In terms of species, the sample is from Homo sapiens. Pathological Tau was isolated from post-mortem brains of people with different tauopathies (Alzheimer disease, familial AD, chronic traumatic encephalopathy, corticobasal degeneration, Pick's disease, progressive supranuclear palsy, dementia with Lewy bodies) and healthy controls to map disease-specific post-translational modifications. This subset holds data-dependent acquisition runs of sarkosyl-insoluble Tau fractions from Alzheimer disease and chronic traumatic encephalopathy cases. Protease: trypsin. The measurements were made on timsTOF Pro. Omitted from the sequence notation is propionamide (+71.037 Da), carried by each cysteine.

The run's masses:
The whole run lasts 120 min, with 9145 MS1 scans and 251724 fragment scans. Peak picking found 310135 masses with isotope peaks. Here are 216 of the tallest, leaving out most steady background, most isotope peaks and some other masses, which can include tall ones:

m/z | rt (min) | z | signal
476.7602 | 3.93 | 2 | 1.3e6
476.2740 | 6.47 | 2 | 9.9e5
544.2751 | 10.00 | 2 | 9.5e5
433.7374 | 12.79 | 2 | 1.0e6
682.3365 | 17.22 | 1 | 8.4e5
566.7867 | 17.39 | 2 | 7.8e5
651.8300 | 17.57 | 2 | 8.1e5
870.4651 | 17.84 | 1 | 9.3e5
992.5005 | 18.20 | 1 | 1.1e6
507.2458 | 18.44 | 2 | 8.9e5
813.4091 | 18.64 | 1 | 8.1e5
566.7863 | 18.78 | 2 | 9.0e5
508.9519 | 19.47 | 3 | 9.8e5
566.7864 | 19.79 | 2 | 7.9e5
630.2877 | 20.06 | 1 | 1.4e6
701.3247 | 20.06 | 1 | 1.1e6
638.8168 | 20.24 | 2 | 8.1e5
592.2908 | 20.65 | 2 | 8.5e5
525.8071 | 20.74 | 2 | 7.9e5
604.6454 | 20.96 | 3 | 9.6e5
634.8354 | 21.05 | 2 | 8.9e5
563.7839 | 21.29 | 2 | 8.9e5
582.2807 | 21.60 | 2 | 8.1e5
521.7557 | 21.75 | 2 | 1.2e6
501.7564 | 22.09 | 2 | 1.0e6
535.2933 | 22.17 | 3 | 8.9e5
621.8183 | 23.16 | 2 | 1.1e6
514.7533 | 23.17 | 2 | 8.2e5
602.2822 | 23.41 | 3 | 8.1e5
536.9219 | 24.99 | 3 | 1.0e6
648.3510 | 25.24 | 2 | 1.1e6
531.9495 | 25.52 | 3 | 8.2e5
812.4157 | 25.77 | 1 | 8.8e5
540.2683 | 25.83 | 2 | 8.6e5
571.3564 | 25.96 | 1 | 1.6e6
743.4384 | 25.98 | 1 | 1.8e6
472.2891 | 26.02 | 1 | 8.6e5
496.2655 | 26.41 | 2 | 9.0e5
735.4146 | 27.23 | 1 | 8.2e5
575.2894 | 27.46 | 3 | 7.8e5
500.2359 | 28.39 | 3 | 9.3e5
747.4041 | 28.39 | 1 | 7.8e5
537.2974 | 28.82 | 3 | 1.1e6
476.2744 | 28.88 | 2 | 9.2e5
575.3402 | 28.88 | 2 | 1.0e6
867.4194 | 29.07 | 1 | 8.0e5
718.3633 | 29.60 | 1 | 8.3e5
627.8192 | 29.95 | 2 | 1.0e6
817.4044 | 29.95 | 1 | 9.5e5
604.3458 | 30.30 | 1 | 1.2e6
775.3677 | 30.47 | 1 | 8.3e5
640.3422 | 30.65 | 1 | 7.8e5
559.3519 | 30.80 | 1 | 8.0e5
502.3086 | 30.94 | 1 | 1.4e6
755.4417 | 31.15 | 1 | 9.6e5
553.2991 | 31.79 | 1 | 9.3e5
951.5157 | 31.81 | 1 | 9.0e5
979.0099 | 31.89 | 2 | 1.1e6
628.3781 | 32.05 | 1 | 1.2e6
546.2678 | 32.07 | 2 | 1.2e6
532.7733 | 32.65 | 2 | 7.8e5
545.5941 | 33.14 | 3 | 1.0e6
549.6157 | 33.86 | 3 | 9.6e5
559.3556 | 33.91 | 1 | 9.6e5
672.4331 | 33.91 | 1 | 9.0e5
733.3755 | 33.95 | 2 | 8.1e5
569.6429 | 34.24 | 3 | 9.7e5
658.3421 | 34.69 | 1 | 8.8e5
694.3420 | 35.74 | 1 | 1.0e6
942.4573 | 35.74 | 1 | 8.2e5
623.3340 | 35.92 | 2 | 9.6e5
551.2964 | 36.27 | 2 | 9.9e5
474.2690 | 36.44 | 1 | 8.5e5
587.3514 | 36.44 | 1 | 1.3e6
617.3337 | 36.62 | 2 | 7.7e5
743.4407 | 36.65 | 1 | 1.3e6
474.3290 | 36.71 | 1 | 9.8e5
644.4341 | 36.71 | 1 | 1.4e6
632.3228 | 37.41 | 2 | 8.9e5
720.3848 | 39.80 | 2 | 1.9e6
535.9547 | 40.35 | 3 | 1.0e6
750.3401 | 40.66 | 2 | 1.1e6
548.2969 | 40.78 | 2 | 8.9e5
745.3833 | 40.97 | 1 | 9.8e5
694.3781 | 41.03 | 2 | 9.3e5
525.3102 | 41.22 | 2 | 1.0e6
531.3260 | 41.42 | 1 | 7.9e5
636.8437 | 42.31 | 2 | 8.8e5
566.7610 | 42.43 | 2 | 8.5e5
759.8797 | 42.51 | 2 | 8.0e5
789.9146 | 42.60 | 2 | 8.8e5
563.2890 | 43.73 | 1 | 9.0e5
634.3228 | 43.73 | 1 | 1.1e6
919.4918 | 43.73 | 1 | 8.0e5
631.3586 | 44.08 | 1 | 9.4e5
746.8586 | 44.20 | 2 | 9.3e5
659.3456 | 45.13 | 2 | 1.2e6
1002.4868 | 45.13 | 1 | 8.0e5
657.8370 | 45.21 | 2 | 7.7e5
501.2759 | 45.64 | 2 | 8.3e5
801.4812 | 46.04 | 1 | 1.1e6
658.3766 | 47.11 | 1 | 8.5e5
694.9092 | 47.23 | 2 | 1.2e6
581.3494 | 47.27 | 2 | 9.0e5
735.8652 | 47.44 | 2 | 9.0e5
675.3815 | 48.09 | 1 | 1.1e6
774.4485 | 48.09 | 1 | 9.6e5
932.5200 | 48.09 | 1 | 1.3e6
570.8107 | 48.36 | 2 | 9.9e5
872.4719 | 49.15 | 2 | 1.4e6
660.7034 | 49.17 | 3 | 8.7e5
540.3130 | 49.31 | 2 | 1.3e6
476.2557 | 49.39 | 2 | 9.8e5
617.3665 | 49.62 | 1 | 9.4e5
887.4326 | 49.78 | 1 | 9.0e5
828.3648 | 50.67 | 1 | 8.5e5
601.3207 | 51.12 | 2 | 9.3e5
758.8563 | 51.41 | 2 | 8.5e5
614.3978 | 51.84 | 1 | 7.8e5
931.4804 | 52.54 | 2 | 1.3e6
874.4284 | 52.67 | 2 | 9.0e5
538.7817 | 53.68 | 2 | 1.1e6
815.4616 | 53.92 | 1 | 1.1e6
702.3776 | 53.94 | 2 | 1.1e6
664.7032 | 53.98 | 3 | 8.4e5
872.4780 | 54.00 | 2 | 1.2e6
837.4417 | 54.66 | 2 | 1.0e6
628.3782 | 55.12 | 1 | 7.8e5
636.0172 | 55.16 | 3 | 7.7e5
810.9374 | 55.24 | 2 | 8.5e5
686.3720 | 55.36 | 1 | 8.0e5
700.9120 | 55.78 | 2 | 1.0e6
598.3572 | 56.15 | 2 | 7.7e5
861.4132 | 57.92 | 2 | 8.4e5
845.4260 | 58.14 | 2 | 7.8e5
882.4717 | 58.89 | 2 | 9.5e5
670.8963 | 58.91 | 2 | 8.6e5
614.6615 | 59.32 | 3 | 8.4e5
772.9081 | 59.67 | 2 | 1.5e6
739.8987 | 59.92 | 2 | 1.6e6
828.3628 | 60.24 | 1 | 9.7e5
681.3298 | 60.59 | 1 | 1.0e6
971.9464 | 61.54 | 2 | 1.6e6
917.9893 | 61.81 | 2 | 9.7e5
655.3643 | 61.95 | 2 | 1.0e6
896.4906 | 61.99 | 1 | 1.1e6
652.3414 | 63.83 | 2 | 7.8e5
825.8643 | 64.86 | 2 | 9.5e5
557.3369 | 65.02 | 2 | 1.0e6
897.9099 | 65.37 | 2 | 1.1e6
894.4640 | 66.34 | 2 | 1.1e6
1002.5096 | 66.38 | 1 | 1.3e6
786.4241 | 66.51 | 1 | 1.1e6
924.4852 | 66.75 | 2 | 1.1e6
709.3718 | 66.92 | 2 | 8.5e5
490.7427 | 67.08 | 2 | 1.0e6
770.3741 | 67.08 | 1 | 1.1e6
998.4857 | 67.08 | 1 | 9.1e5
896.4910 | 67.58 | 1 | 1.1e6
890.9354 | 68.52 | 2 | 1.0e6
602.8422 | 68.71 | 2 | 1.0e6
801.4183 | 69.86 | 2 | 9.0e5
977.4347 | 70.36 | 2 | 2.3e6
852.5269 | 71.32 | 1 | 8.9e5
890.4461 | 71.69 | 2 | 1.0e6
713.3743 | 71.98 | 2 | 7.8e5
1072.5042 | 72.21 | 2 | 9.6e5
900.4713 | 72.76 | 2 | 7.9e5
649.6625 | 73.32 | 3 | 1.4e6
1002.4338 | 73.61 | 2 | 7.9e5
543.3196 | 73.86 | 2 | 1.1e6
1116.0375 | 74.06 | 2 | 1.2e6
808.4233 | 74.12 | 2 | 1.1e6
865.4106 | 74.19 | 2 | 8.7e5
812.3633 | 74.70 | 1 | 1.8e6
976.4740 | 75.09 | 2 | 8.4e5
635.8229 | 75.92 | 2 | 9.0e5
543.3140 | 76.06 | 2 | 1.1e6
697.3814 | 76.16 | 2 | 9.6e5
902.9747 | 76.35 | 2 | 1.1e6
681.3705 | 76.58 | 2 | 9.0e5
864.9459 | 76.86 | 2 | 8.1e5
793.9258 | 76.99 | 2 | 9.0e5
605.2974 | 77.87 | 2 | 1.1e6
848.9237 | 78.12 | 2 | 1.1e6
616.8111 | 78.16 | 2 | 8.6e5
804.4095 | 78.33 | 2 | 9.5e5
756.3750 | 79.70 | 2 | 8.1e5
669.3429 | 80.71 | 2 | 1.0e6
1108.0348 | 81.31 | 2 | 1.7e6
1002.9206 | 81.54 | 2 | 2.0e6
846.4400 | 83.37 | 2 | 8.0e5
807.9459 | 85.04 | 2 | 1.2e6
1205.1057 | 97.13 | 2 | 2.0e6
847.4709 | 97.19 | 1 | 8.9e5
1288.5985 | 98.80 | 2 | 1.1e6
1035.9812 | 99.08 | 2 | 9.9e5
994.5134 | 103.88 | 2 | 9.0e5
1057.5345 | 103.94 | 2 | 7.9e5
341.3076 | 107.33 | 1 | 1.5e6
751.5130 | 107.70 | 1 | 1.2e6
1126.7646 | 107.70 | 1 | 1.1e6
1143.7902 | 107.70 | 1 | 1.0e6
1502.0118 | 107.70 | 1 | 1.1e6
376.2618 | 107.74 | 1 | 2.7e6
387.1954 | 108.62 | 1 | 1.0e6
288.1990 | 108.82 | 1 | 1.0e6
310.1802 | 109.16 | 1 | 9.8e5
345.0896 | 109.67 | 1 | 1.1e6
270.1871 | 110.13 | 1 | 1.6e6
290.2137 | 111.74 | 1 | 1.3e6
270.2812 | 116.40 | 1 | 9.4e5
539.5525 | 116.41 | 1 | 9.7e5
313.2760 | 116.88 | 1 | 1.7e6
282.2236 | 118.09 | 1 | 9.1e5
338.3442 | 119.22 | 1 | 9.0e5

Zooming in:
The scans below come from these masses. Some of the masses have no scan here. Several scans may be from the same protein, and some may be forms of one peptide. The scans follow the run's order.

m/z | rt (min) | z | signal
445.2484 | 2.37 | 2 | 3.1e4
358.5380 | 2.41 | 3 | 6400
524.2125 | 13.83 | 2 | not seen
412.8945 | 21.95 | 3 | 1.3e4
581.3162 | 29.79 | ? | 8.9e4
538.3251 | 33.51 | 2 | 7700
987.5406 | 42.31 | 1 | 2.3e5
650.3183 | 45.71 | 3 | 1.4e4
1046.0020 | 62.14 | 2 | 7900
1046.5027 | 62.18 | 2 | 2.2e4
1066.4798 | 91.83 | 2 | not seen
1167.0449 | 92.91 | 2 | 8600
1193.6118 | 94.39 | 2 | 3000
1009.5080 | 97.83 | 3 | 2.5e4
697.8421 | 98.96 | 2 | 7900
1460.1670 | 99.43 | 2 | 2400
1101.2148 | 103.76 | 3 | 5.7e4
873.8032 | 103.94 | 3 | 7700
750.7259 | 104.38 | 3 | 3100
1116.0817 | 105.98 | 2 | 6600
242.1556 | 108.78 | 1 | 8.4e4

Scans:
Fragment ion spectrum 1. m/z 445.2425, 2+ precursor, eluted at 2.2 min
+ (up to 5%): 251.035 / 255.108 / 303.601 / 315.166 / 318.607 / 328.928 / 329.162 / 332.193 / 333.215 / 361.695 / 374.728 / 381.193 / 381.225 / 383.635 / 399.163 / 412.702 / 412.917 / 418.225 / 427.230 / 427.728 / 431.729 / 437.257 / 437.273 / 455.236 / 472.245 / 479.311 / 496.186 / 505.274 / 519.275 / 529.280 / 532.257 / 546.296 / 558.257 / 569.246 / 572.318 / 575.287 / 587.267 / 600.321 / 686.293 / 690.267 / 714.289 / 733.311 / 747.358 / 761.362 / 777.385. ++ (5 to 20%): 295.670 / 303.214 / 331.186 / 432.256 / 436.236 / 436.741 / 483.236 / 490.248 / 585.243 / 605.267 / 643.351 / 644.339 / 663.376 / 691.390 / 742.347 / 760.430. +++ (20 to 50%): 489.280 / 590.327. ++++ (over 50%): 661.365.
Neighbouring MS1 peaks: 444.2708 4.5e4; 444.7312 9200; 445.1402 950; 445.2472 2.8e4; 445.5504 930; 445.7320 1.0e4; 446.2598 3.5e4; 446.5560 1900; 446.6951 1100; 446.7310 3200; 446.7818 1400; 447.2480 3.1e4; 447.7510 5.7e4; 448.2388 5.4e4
Fragment annotation:
295.670: y5 2+
303.214: y2
315.166: GEK internal
331.186: y6 2+
432.256: y3
436.236: p-H2O 2+
436.741: p-H2O 2+ iso1
489.280: y4
572.318: y5-H2O
587.267: b6
590.327: y5
643.351: y6-H2O
644.339: y6-NH3
661.365: y6
760.430: y7
First choice: EVATGEKR
Est. probability: 0.99

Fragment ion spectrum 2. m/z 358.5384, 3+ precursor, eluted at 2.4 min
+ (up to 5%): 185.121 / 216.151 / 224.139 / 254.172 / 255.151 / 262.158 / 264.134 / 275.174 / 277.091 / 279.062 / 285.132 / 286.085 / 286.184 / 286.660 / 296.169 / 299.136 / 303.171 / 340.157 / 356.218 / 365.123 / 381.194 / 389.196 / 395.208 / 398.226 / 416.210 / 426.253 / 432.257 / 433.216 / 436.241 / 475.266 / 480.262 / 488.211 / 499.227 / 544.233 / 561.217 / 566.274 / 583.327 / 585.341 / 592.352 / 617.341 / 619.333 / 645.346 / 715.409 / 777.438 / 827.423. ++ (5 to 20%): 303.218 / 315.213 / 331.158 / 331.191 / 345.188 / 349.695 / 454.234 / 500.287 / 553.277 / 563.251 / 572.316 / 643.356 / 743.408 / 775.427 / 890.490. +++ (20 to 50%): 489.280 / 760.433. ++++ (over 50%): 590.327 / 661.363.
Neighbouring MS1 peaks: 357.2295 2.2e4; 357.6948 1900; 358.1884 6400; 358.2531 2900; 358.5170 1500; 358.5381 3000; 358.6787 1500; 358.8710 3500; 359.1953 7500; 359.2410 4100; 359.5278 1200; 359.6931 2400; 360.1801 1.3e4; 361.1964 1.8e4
Relative to scan 1, the neutral mass is about 184.12 Da heavier. Shared peaks include scan 1's y2, y3, y4, y5, y6, y6 2+ and y7.
Fragment annotation:
286.184: y2-NH3
286.660: y5-H2O 2+
303.218: y2
331.191: y6 2+
432.257: y3
436.241: y8-H2O 2+
489.280: y4
572.316: y5-H2O
590.327: y5
643.356: y6-H2O
661.363: y6
743.408: y7-NH3
760.433: y7
First choice: LAEVATGEKR
Est. probability: 0.99

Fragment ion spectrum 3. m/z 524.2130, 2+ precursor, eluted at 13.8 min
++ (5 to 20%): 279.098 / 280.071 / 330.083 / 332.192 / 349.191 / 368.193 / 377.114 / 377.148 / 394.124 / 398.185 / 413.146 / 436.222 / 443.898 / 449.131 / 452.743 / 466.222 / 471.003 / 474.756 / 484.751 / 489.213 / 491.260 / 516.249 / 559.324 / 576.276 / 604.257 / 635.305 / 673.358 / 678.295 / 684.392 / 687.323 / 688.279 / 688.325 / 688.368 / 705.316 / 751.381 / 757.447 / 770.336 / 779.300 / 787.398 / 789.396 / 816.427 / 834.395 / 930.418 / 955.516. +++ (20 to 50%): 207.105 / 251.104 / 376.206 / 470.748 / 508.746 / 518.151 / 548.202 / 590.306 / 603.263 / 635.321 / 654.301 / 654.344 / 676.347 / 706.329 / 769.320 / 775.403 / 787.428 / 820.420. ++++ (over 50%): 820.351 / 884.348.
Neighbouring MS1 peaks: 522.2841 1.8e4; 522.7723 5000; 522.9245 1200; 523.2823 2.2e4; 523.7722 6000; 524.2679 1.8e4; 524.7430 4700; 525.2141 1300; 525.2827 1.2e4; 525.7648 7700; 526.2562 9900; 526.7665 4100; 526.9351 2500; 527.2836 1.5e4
Fragment annotation:
251.104: a2
279.098: b2
349.191: y3
394.124: b3
436.222: y4
548.202: b5-CH4SO
654.301: y6
769.320: y7
820.351: y8-CH4SO
884.348: y8
First choice: YDDM[Oxidation]ASAMK
Est. probability: 0.65

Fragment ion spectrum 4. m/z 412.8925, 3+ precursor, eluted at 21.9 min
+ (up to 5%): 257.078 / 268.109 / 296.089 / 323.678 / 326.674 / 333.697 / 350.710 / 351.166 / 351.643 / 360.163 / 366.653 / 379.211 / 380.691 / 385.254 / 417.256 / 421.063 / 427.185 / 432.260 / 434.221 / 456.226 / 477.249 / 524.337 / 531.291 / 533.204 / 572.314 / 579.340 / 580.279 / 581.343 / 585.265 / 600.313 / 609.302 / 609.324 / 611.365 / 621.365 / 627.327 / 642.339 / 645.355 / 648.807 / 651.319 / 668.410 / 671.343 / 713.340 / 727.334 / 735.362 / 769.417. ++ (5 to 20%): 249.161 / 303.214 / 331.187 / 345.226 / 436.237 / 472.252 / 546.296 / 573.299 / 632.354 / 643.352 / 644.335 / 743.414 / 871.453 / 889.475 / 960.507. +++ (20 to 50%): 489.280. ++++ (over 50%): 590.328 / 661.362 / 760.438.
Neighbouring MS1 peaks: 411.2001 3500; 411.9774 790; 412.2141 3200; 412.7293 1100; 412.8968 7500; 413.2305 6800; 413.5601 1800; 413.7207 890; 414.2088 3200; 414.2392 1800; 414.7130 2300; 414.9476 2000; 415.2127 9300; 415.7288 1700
Against scan 2, the neutral mass is about 163.06 Da heavier. The peaks in common include that scan's y2, y3, y4, y5, y6, y6 2+ and y7.
Fragment annotation:
249.161: a2
303.214: y2
331.187: y6 2+
432.260: y3
436.237: y8-H2O 2+
472.252: y4-NH3
489.280: y4
572.314: y5-H2O
573.299: y5-NH3
590.328: y5
643.352: y6-H2O
644.335: y6-NH3
661.362: y6
743.414: y7-NH3
760.438: y7
871.453: y8-H2O
889.475: y8
960.507: y9
First choice: YLAEVATGEKR
Est. probability: 0.99

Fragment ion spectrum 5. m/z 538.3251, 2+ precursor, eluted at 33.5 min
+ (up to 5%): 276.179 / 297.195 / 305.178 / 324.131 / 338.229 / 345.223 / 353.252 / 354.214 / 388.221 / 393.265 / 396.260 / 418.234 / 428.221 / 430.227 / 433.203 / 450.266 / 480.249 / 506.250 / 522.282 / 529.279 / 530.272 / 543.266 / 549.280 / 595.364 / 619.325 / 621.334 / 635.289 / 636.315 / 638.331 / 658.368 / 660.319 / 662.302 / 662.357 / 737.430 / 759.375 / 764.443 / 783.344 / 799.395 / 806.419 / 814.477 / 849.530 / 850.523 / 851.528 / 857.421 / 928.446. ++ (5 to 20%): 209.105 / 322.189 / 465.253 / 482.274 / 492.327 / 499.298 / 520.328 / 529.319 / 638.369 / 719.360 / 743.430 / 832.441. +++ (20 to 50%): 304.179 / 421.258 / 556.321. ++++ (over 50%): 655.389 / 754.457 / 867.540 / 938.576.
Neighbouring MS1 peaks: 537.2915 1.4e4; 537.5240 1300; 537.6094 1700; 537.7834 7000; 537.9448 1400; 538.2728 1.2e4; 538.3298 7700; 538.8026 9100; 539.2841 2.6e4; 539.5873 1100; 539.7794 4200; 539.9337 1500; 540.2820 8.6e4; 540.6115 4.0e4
Fragment annotation:
209.105: b2
304.179: b3-H2O
322.189: b3
345.223: y3
421.258: b4
482.274: y5-NH3
492.327: a5
499.298: y5
520.328: b5
529.319: p-H2O 2+
556.321: y6
638.369: y7-NH3
655.389: y7
737.430: y8-NH3
754.457: y8
850.523: y9-NH3
867.540: y9
938.576: y10
First choice: HALVVGPGLGR
Est. probability: 0.99

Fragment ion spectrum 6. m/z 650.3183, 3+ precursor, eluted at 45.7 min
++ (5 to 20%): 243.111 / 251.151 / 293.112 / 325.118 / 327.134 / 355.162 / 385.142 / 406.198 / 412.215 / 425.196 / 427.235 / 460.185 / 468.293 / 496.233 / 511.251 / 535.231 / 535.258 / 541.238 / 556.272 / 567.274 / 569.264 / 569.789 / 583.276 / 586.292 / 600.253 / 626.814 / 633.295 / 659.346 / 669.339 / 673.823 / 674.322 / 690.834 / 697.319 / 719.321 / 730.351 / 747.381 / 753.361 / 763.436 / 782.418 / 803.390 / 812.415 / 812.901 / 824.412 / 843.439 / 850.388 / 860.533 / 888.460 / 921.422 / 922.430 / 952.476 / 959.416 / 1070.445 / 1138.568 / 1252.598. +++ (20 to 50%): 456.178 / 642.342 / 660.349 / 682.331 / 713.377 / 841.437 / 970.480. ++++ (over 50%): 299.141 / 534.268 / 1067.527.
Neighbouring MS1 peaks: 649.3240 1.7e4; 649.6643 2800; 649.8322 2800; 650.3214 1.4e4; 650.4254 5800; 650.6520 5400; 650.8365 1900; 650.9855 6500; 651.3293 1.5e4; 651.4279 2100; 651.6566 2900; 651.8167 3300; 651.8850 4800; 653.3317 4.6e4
Fragment annotation:
243.111: QN internal
251.151: HL internal
293.112: YE internal
299.141: a2
327.134: b2
355.162: PEQ internal
406.198: YEI internal
425.196: CHL internal
456.178: b3
468.293: y4
496.233: ACHL internal
534.268: y9 2+
569.264: b4
569.789: y10 2+
626.814: y11 2+
642.342: y5
682.331: y12-NH3 2+
690.834: y12 2+
697.319: b5
713.377: y6
747.381: y13 2+
803.390: y14-NH3 2+
824.412: y7-NH3
841.437: y7
952.476: y8-H2O
970.480: y8
1067.527: y9
1138.568: y10
1252.598: y11
First choice: YYEIQNAPEQACHLAK
Est. probability: 0.99

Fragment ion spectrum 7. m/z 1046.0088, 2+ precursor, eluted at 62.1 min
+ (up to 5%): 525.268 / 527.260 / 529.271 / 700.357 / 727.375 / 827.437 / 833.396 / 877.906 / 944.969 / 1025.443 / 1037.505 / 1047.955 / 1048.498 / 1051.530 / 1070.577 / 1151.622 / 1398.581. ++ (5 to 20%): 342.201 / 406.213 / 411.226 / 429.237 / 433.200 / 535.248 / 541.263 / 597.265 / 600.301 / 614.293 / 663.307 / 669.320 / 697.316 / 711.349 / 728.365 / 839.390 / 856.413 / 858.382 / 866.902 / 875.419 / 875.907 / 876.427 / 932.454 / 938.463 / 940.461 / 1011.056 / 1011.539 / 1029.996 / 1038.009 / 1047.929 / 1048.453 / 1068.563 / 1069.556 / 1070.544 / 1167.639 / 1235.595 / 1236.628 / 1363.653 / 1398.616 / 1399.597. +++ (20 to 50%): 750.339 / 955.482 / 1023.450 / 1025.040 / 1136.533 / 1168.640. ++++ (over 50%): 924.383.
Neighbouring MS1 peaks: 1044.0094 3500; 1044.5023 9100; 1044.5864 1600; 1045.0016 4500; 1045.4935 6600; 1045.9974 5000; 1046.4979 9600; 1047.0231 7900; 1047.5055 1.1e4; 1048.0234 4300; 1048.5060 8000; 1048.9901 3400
Fragment annotation:
342.201: b3
411.226: b4-H2O
429.237: b4
525.268: b5-H2O
535.248: y5
600.301: b6
663.307: y6
700.357: a7
728.365: b7
750.339: y7
839.390: b8-NH3
856.413: b8
866.902: y16-NH3 2+
875.419: y16 2+
924.383: y8
938.463: b9-NH3
955.482: b9
1023.450: y9
1037.505: p-NH3 2+
1038.009: p-NH3 2+ iso1
1051.530: b10-NH3
1068.563: b10
1136.533: y10
1167.639: b11
1168.640: b11 iso1
1235.595: y11
1363.653: y12
First choice: DILSNGQQVLVCSQEGSSR
Est. probability: 0.99

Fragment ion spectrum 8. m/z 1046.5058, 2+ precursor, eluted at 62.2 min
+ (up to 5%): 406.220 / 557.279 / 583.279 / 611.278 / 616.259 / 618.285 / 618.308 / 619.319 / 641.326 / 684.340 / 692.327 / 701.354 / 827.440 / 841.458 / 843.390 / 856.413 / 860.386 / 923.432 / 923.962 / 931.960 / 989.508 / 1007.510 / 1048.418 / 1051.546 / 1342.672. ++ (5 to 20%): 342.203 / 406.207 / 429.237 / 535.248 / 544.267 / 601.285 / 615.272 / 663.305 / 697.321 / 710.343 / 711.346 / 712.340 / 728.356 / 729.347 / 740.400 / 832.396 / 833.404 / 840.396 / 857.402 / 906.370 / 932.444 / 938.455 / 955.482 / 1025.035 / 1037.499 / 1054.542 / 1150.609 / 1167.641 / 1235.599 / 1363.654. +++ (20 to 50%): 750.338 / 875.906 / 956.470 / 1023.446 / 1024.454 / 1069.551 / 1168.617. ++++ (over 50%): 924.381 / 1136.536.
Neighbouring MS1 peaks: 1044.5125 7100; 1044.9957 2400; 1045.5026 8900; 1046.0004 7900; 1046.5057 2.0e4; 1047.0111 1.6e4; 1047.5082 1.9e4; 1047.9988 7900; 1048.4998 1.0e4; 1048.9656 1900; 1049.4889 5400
Relative to scan 7, this peptide measures about 0.99 Da heavier. Shared peaks include scan 7's y5, y6, y7, y8, y9, y10, y11 and y12. Moved by the same mass: that scan's b6 to 601.285, b7 to 729.347, b8 to 857.402, b9 to 956.470, b10 to 1069.551.
Fragment annotation:
342.203: b3
406.207: y4
429.237: b4
535.248: y5
544.267: b5
583.279: b6-H2O
601.285: b6
618.308: y11 2+
663.305: y6
729.347: b7
750.338: y7
832.396: y15 2+
857.402: b8
875.906: y16 2+
906.370: y8-H2O
923.432: y17-H2O 2+
924.381: y8
932.444: y17 2+
938.455: b9-H2O
956.470: b9
1023.446: y9
1024.454: y9 iso1
1037.499: p-H2O 2+
1051.546: b10-H2O
1069.551: b10
1136.536: y10
1150.609: b11-H2O
1168.617: b11
1235.599: y11
1342.672: b12
1363.654: y12
First choice: DILSN[Deamidated]GQQVLVCSQEGSSR
Est. probability: 0.98

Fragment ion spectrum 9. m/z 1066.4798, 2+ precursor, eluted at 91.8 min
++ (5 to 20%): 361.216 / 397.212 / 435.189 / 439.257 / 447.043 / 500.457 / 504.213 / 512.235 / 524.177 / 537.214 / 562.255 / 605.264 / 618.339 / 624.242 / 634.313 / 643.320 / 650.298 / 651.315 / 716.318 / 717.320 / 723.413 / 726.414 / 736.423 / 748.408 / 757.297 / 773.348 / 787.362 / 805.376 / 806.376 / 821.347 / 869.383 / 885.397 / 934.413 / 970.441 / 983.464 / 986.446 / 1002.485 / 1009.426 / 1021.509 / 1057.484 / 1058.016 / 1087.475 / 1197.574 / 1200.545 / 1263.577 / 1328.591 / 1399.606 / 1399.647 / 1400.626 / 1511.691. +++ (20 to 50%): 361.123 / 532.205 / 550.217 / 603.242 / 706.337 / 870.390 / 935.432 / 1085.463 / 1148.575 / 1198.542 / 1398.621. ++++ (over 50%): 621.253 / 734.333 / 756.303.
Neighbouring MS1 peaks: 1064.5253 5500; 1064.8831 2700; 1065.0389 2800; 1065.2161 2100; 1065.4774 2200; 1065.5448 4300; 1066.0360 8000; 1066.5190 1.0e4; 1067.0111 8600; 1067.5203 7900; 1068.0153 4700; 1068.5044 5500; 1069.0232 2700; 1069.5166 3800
Fragment annotation:
397.212: y3
435.189: b4
512.235: y4
532.205: b5-H2O
550.217: b5
603.242: b6-H2O
621.253: b6
624.242: y5-NH3
706.337: a7
716.318: b7-H2O
734.333: b7
756.303: y6
787.362: b8-H2O
805.376: b8
869.383: y7
934.413: b9
970.441: y8
1057.484: p-H2O 2+
1085.463: y9
1198.542: y10
1263.577: b12
1398.621: y12
1511.691: y13
First choice: TAFDDAIAELDTLN[Deamidated]EDSYK
Est. probability: 0.95

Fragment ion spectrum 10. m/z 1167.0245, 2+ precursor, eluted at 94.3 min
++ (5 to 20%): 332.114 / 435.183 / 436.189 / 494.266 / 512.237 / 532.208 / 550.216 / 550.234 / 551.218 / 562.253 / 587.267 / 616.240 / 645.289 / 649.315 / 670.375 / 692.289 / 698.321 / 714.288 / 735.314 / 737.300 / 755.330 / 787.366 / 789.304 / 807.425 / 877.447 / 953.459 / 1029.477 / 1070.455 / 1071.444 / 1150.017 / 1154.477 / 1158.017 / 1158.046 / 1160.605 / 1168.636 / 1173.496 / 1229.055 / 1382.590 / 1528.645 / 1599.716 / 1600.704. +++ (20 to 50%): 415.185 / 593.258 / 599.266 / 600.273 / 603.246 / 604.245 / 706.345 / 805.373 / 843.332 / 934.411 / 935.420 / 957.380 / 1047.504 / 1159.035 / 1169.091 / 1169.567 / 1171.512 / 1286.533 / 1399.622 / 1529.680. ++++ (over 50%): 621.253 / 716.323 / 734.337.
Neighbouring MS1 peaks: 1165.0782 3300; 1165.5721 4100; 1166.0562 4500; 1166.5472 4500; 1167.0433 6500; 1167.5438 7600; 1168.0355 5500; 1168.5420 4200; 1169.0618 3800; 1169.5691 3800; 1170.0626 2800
Against scan 9, the neutral mass is about 201.09 Da heavier. Recurring here: scan 9's b4, b5, b6, b7, b8 and b9. Moved by the same mass: that scan's y6 to 957.380 (y8 here), y7 to 1070.455 (y9 here), y8 to 1171.512 (y10 here), y9 to 1286.533 (y11 here), y10 to 1399.622 (y12 here).
Fragment annotation:
415.185: DDAI internal
435.183: b4
512.237: y4
532.208: b5-H2O
550.216: b5
593.258: a6
599.266: y5
603.246: b6-H2O
621.253: b6
706.345: a7
714.288: y6
716.323: b7-H2O
734.337: b7
787.366: b8-H2O
805.373: b8
843.332: y7
934.411: b9
935.420: b9 iso1
957.380: y8
1029.477: b10-H2O
1047.504: b10
1070.455: y9
1154.477: y10-NH3
1158.017: p-H2O 2+
1171.512: y10
1286.533: y11
1382.590: y12-NH3
1399.622: y12
1528.645: y13
1599.716: y14
First choice: TAFDDAIAELDTLNEDSYKDS
Est. probability: 0.99

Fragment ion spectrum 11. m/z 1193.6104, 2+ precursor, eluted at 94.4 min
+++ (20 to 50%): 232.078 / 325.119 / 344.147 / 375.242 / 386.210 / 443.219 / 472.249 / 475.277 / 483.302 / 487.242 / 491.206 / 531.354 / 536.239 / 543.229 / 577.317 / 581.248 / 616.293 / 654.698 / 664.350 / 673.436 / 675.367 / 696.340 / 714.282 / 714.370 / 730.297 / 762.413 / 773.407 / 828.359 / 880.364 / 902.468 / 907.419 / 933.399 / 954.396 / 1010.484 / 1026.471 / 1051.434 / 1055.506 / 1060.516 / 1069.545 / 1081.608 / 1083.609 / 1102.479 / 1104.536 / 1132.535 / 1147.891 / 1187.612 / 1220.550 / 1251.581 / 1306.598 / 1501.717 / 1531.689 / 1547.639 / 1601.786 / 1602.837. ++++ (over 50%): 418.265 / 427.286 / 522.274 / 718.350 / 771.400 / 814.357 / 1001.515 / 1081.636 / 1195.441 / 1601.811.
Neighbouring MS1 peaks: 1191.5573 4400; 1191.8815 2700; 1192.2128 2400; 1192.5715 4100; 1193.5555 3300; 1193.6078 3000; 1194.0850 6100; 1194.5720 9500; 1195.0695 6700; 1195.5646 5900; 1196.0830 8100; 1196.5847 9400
Fragment annotation:
418.265: y4
483.302: b6
531.354: y5
673.436: y7
1306.598: b13
1601.811: y15
First choice: IGVVGGCQEYTGAPYFAAISALK
Est. probability: 0.90

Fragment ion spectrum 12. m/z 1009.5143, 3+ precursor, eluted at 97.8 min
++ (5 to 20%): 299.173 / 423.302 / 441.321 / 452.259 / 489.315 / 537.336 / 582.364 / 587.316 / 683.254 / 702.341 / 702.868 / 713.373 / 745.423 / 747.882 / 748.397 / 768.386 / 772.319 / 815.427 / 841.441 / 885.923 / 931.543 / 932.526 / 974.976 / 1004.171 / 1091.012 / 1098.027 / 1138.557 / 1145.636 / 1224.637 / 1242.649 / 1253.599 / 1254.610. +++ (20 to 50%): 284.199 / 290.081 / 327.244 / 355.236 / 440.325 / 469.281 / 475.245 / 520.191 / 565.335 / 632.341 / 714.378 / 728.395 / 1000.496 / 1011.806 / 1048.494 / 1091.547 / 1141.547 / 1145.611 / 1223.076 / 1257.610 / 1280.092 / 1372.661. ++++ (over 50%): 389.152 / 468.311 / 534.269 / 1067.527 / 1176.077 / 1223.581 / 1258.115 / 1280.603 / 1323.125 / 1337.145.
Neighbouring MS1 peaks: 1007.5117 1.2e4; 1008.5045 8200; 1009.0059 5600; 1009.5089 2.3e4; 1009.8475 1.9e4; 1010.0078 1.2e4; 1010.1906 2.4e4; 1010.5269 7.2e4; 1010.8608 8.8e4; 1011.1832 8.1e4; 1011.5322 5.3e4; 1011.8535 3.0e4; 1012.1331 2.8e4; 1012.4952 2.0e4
Relative to scan 6, the neutral mass is about 1077.59 Da heavier. Shared peaks include scan 6's y6, y7, y9, y9 2+ and y10.
Fragment annotation:
284.199: b3
299.173: ALN internal
355.236: b4
440.325: a5
468.311: b5
534.269: y9 2+
565.335: b6-NH3
582.364: b6
713.373: y6
728.395: b7-NH3
745.423: b7
815.427: b8-NH3
841.441: y7
931.543: b9
974.976: y16 2+
1048.494: y17 2+
1067.527: y9
1098.027: y18 2+
1138.557: y10
1141.547: y19 2+
1223.076: y20 2+
1223.581: y20 2+ iso1
1224.637: b11-NH3
1280.092: y21 2+
1280.603: y21 2+ iso1
First choice: LGLALNYSVFYYEIQNAPEQACHLAK
Est. probability: 0.90

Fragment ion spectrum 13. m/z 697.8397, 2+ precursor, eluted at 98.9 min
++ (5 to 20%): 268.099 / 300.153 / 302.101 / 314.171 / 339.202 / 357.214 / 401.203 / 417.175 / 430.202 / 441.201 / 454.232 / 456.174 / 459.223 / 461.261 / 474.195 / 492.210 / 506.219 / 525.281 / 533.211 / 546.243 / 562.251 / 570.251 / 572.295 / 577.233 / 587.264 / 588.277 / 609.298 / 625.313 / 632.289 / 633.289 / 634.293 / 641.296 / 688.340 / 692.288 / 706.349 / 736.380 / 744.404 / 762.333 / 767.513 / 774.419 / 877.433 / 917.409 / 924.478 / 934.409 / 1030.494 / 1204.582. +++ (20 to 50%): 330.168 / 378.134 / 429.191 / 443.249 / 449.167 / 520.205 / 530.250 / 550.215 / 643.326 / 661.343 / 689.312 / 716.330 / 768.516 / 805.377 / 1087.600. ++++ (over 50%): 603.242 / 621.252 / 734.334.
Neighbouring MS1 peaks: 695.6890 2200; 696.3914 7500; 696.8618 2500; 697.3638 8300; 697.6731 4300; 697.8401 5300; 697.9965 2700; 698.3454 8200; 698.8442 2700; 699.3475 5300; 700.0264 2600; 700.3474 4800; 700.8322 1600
Compared with scan 10, this peptide measures about 938.37 Da lighter. The peaks in common include scan 10's b5, b6, b7, b8 and b9. Moved by the same mass: scan 10's y12 to 461.261 (y4 here), y14 to 661.343 (y6 here).
Fragment annotation:
300.153: DAI internal
302.101: DDA internal
314.171: IAE internal
330.168: y3-H2O
417.175: b4-H2O
443.249: y4-H2O
449.167: AFDD internal
461.261: y4
550.215: b5
572.295: y5-H2O
603.242: b6-H2O
621.252: b6
643.326: y6-H2O
661.343: y6
689.312: p-NH3 2+
716.330: b7-H2O
734.334: b7
774.419: y7
805.377: b8
934.409: b9
1204.582: y11-H2O
First choice: TAFDDAIAELDTL
Est. probability: 0.85

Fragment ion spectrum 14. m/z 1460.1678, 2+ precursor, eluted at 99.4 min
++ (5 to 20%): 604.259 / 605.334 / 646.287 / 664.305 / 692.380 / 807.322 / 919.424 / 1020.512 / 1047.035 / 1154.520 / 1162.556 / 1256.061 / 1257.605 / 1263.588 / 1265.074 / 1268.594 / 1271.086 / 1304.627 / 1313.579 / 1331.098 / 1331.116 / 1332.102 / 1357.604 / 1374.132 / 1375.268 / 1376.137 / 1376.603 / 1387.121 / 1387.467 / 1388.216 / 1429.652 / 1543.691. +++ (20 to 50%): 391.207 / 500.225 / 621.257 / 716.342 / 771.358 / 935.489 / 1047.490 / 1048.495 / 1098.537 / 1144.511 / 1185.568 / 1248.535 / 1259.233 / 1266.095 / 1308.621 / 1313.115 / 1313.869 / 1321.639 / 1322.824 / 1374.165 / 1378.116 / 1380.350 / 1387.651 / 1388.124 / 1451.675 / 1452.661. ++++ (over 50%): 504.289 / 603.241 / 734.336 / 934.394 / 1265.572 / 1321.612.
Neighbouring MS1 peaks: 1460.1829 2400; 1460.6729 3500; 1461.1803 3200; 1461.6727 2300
Against scan 10, this peptide measures about 586.29 Da heavier. Shared peaks include that scan's b6, b7 and b10. Shifted by that mass: scan 10's y4 to 1098.537 (y9 here), y5 to 1185.568 (y10 here), y8 to 1543.691 (y13 here).
Fragment annotation:
391.207: y3
504.289: y4
603.241: b6-H2O
605.334: y5
621.257: b6
734.336: b7
935.489: y8
1047.490: b10
1098.537: y9
1144.511: b11-H2O
1185.568: y10
1256.061: b23-H2O 2+
1263.588: b12
1265.074: b23 2+
1313.115: b24-NH3 2+
1321.612: b24 2+
1374.132: y24 2+
1378.116: b25-H2O 2+
1387.121: b25 2+
1429.652: y12
1451.675: p-NH3 2+
1543.691: y13
First choice: TAFDDAIAELDTLNEDSYKDSTLIMQ
Est. probability: 0.99

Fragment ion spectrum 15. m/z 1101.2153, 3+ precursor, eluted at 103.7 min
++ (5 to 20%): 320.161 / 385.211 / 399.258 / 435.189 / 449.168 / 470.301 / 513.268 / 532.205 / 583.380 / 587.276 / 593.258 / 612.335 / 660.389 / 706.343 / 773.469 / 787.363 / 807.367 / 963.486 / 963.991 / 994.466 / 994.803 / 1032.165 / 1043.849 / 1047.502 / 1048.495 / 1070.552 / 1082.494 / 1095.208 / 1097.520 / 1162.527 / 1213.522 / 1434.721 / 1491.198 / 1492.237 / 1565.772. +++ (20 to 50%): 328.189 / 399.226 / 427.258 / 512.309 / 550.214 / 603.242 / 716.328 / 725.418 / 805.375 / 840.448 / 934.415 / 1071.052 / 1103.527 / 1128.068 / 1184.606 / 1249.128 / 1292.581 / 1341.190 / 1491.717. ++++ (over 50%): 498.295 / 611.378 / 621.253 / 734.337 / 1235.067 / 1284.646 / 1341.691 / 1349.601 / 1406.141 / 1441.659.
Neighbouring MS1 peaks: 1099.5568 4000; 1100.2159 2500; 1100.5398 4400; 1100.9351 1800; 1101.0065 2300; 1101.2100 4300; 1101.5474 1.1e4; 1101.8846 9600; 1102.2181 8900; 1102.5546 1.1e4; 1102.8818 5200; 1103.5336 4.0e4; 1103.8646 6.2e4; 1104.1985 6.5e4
Compared with scan 14, this peptide measures about 382.30 Da heavier. Shared peaks include that scan's b6, b7 and b10.
Fragment annotation:
320.161: b3
385.211: AIAE internal
427.258: IAEL internal
435.189: b4
449.168: AFDD internal
532.205: b5-H2O
550.214: b5
593.258: a6
603.242: b6-H2O
621.253: b6
660.389: y5
706.343: a7
716.328: b7-H2O
734.337: b7
773.469: y6
787.363: b8-H2O
805.375: b8
934.415: b9
963.486: y16 2+
963.991: y16 2+ iso1
1043.849: y27 3+
1047.502: b10
1070.552: y18 2+
1071.052: y18 2+ iso1
1095.208: p-H2O 3+
1128.068: y19 2+
1162.527: b11
1184.606: y20 2+
1249.128: y21 2+
1284.646: y22 2+
1341.190: y23 2+
1341.691: y23 2+ iso1
First choice: TAFDDAIAELDTLNEDSYKDSTLIMQLLR
Est. probability: 0.90

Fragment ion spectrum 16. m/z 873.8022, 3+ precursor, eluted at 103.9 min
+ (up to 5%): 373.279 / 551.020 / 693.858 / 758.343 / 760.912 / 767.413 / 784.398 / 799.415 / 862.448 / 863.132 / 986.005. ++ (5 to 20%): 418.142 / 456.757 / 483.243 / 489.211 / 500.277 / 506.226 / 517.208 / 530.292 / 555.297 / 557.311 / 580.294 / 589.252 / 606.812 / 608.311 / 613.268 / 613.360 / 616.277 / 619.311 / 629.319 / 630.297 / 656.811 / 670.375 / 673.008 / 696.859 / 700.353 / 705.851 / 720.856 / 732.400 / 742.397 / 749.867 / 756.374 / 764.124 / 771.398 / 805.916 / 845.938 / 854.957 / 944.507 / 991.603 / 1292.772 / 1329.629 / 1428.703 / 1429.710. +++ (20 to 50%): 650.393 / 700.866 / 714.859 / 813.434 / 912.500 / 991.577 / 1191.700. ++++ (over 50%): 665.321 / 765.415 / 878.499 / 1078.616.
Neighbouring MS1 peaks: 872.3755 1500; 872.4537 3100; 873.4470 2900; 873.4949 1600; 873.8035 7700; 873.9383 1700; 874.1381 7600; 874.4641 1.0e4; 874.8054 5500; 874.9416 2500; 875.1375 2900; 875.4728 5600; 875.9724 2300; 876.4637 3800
Fragment annotation:
373.279: y3
418.142: CQD internal
456.757: b8 2+
483.243: b4-NH3
500.277: b4
506.226: LDNY internal
517.208: VCQD internal
613.360: b5
650.393: y5
656.811: b11-NH3 2+
665.321: b11 2+
705.851: b12-H2O 2+
714.859: b12 2+
742.397: b6
765.415: y6
771.398: b13 2+
805.916: b14-H2O 2+
813.434: b7
845.938: y14-NH3 2+
862.448: b15-H2O 2+
878.499: y7
912.500: b8
991.577: y8
1078.616: y9
1191.700: y10
1329.629: b11
1428.703: b12
1429.710: b12 iso1
First choice: IEKELEAVCQDVLSLLDNYLIK
Est. probability: 0.99

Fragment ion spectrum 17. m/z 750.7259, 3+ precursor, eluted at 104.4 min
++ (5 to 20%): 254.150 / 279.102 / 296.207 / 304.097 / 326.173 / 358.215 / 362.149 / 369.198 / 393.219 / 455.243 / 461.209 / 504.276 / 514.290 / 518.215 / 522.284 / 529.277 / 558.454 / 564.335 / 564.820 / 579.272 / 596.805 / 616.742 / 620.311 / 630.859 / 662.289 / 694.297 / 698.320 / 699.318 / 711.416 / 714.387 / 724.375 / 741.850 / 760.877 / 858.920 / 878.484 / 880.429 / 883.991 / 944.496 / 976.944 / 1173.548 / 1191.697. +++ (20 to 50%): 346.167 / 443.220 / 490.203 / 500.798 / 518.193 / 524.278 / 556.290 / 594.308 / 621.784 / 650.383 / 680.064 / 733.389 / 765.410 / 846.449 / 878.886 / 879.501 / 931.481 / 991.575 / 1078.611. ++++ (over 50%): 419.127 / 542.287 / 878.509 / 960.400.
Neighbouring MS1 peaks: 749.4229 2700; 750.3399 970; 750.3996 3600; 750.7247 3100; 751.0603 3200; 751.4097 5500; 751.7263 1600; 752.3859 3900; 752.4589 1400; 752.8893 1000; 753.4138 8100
Compared with scan 16, the neutral mass is about 369.23 Da lighter. Shared peaks include that scan's y5, y6, y7, y8, y9 and y10. Moved by the same mass: that scan's b11 to 960.400 (b8 here).
Fragment annotation:
443.220: b4
514.290: a5
518.193: VCQ[Deamidated]D internal
524.278: b5-H2O
542.287: b5
650.383: y5
698.320: b6-H2O
765.410: y6
878.509: y7
931.481: y16-NH3 2+
960.400: b8
991.575: y8
1078.611: y9
1191.697: y10
First choice: ELEAVCQ[Deamidated]DVLSLLDNYLIK
Est. probability: 0.90

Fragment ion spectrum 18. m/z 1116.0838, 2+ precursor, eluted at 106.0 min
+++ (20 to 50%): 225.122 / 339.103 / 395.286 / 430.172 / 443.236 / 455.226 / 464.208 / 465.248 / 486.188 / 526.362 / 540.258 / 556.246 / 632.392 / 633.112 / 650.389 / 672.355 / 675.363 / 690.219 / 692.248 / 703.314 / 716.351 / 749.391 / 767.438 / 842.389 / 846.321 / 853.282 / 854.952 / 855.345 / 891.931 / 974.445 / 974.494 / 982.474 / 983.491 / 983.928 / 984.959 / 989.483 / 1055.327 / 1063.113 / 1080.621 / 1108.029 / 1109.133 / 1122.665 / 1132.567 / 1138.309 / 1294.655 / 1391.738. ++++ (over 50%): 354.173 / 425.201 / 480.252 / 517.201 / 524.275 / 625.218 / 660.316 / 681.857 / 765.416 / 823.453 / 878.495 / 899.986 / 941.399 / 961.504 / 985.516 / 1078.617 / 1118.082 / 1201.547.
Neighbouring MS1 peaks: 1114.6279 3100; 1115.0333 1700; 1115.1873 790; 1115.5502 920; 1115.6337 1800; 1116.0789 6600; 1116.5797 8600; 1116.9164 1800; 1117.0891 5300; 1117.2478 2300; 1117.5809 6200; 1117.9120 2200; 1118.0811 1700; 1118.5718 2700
Against scan 17, this peptide measures about 19.00 Da lighter. Recurring here: scan 17's y5, y6, y7 and y9. Shifted by that mass: that scan's b8 to 941.399.
Fragment annotation:
225.122: b2
354.173: b3
425.201: b4
524.275: b5
650.389: y5
765.416: y6
767.438: y13 2+
878.495: y7
941.399: b8
1078.617: y9
First choice: [Glu->pyro-Glu]-ELEAVCQDVLSLLDNYLIK
Est. probability: 0.75

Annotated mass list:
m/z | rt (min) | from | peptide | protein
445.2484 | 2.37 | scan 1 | EVATGEKR | YWHAG
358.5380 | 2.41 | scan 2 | LAEVATGEKR | YWHAG
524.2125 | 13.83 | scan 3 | YDDM[Oxidation]ASAMK (uncertain) | YWHAH, if the peptide is right
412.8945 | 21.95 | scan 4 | YLAEVATGEKR | YWHAG
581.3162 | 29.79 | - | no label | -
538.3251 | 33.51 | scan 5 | HALVVGPGLGR | NAXD
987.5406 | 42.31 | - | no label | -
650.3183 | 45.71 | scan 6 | YYEIQNAPEQACHLAK | YWHAG
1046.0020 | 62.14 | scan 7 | DILSNGQQVLVCSQEGSSR | NAXD
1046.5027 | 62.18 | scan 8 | DILSN[Deamidated]GQQVLVCSQEGSSR | NAXD
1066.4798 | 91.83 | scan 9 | TAFDDAIAELDTLN[Deamidated]EDSYK | YWHAG
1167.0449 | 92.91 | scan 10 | TAFDDAIAELDTLNEDSYKDS | YWHAG
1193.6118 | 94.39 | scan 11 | IGVVGGCQEYTGAPYFAAISALK | NAXD
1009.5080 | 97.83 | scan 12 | LGLALNYSVFYYEIQNAPEQACHLAK | YWHAG
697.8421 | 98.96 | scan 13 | TAFDDAIAELDTL | YWHAG
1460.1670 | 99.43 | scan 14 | TAFDDAIAELDTLNEDSYKDSTLIMQ | YWHAG
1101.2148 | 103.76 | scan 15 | TAFDDAIAELDTLNEDSYKDSTLIMQLLR | YWHAG
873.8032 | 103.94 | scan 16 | IEKELEAVCQDVLSLLDNYLIK | YWHAG
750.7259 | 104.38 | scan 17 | ELEAVCQ[Deamidated]DVLSLLDNYLIK | YWHAG
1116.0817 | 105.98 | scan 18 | [Glu->pyro-Glu]-ELEAVCQDVLSLLDNYLIK (uncertain) | YWHAG, if the peptide is right
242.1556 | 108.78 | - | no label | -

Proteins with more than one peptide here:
- Scans 1, 2, 4, 6, 9, 10, 12, 13, 14, 15, 16 and 17: 12 peptides of 14-3-3 protein gamma (YWHAG, P61981). These scans cover residues 89-110, 133-143 and 173-227 of its 247 residues. Scan 18 may belong here too.
- Scans 5, 7, 8 and 11: 3 peptides of ATP-dependent (S)-NAD(P)H-hydrate dehydratase (NAXD, Q8IW45). These scans cover residues 76-98, 146-156 and 250-268 of its 347 residues.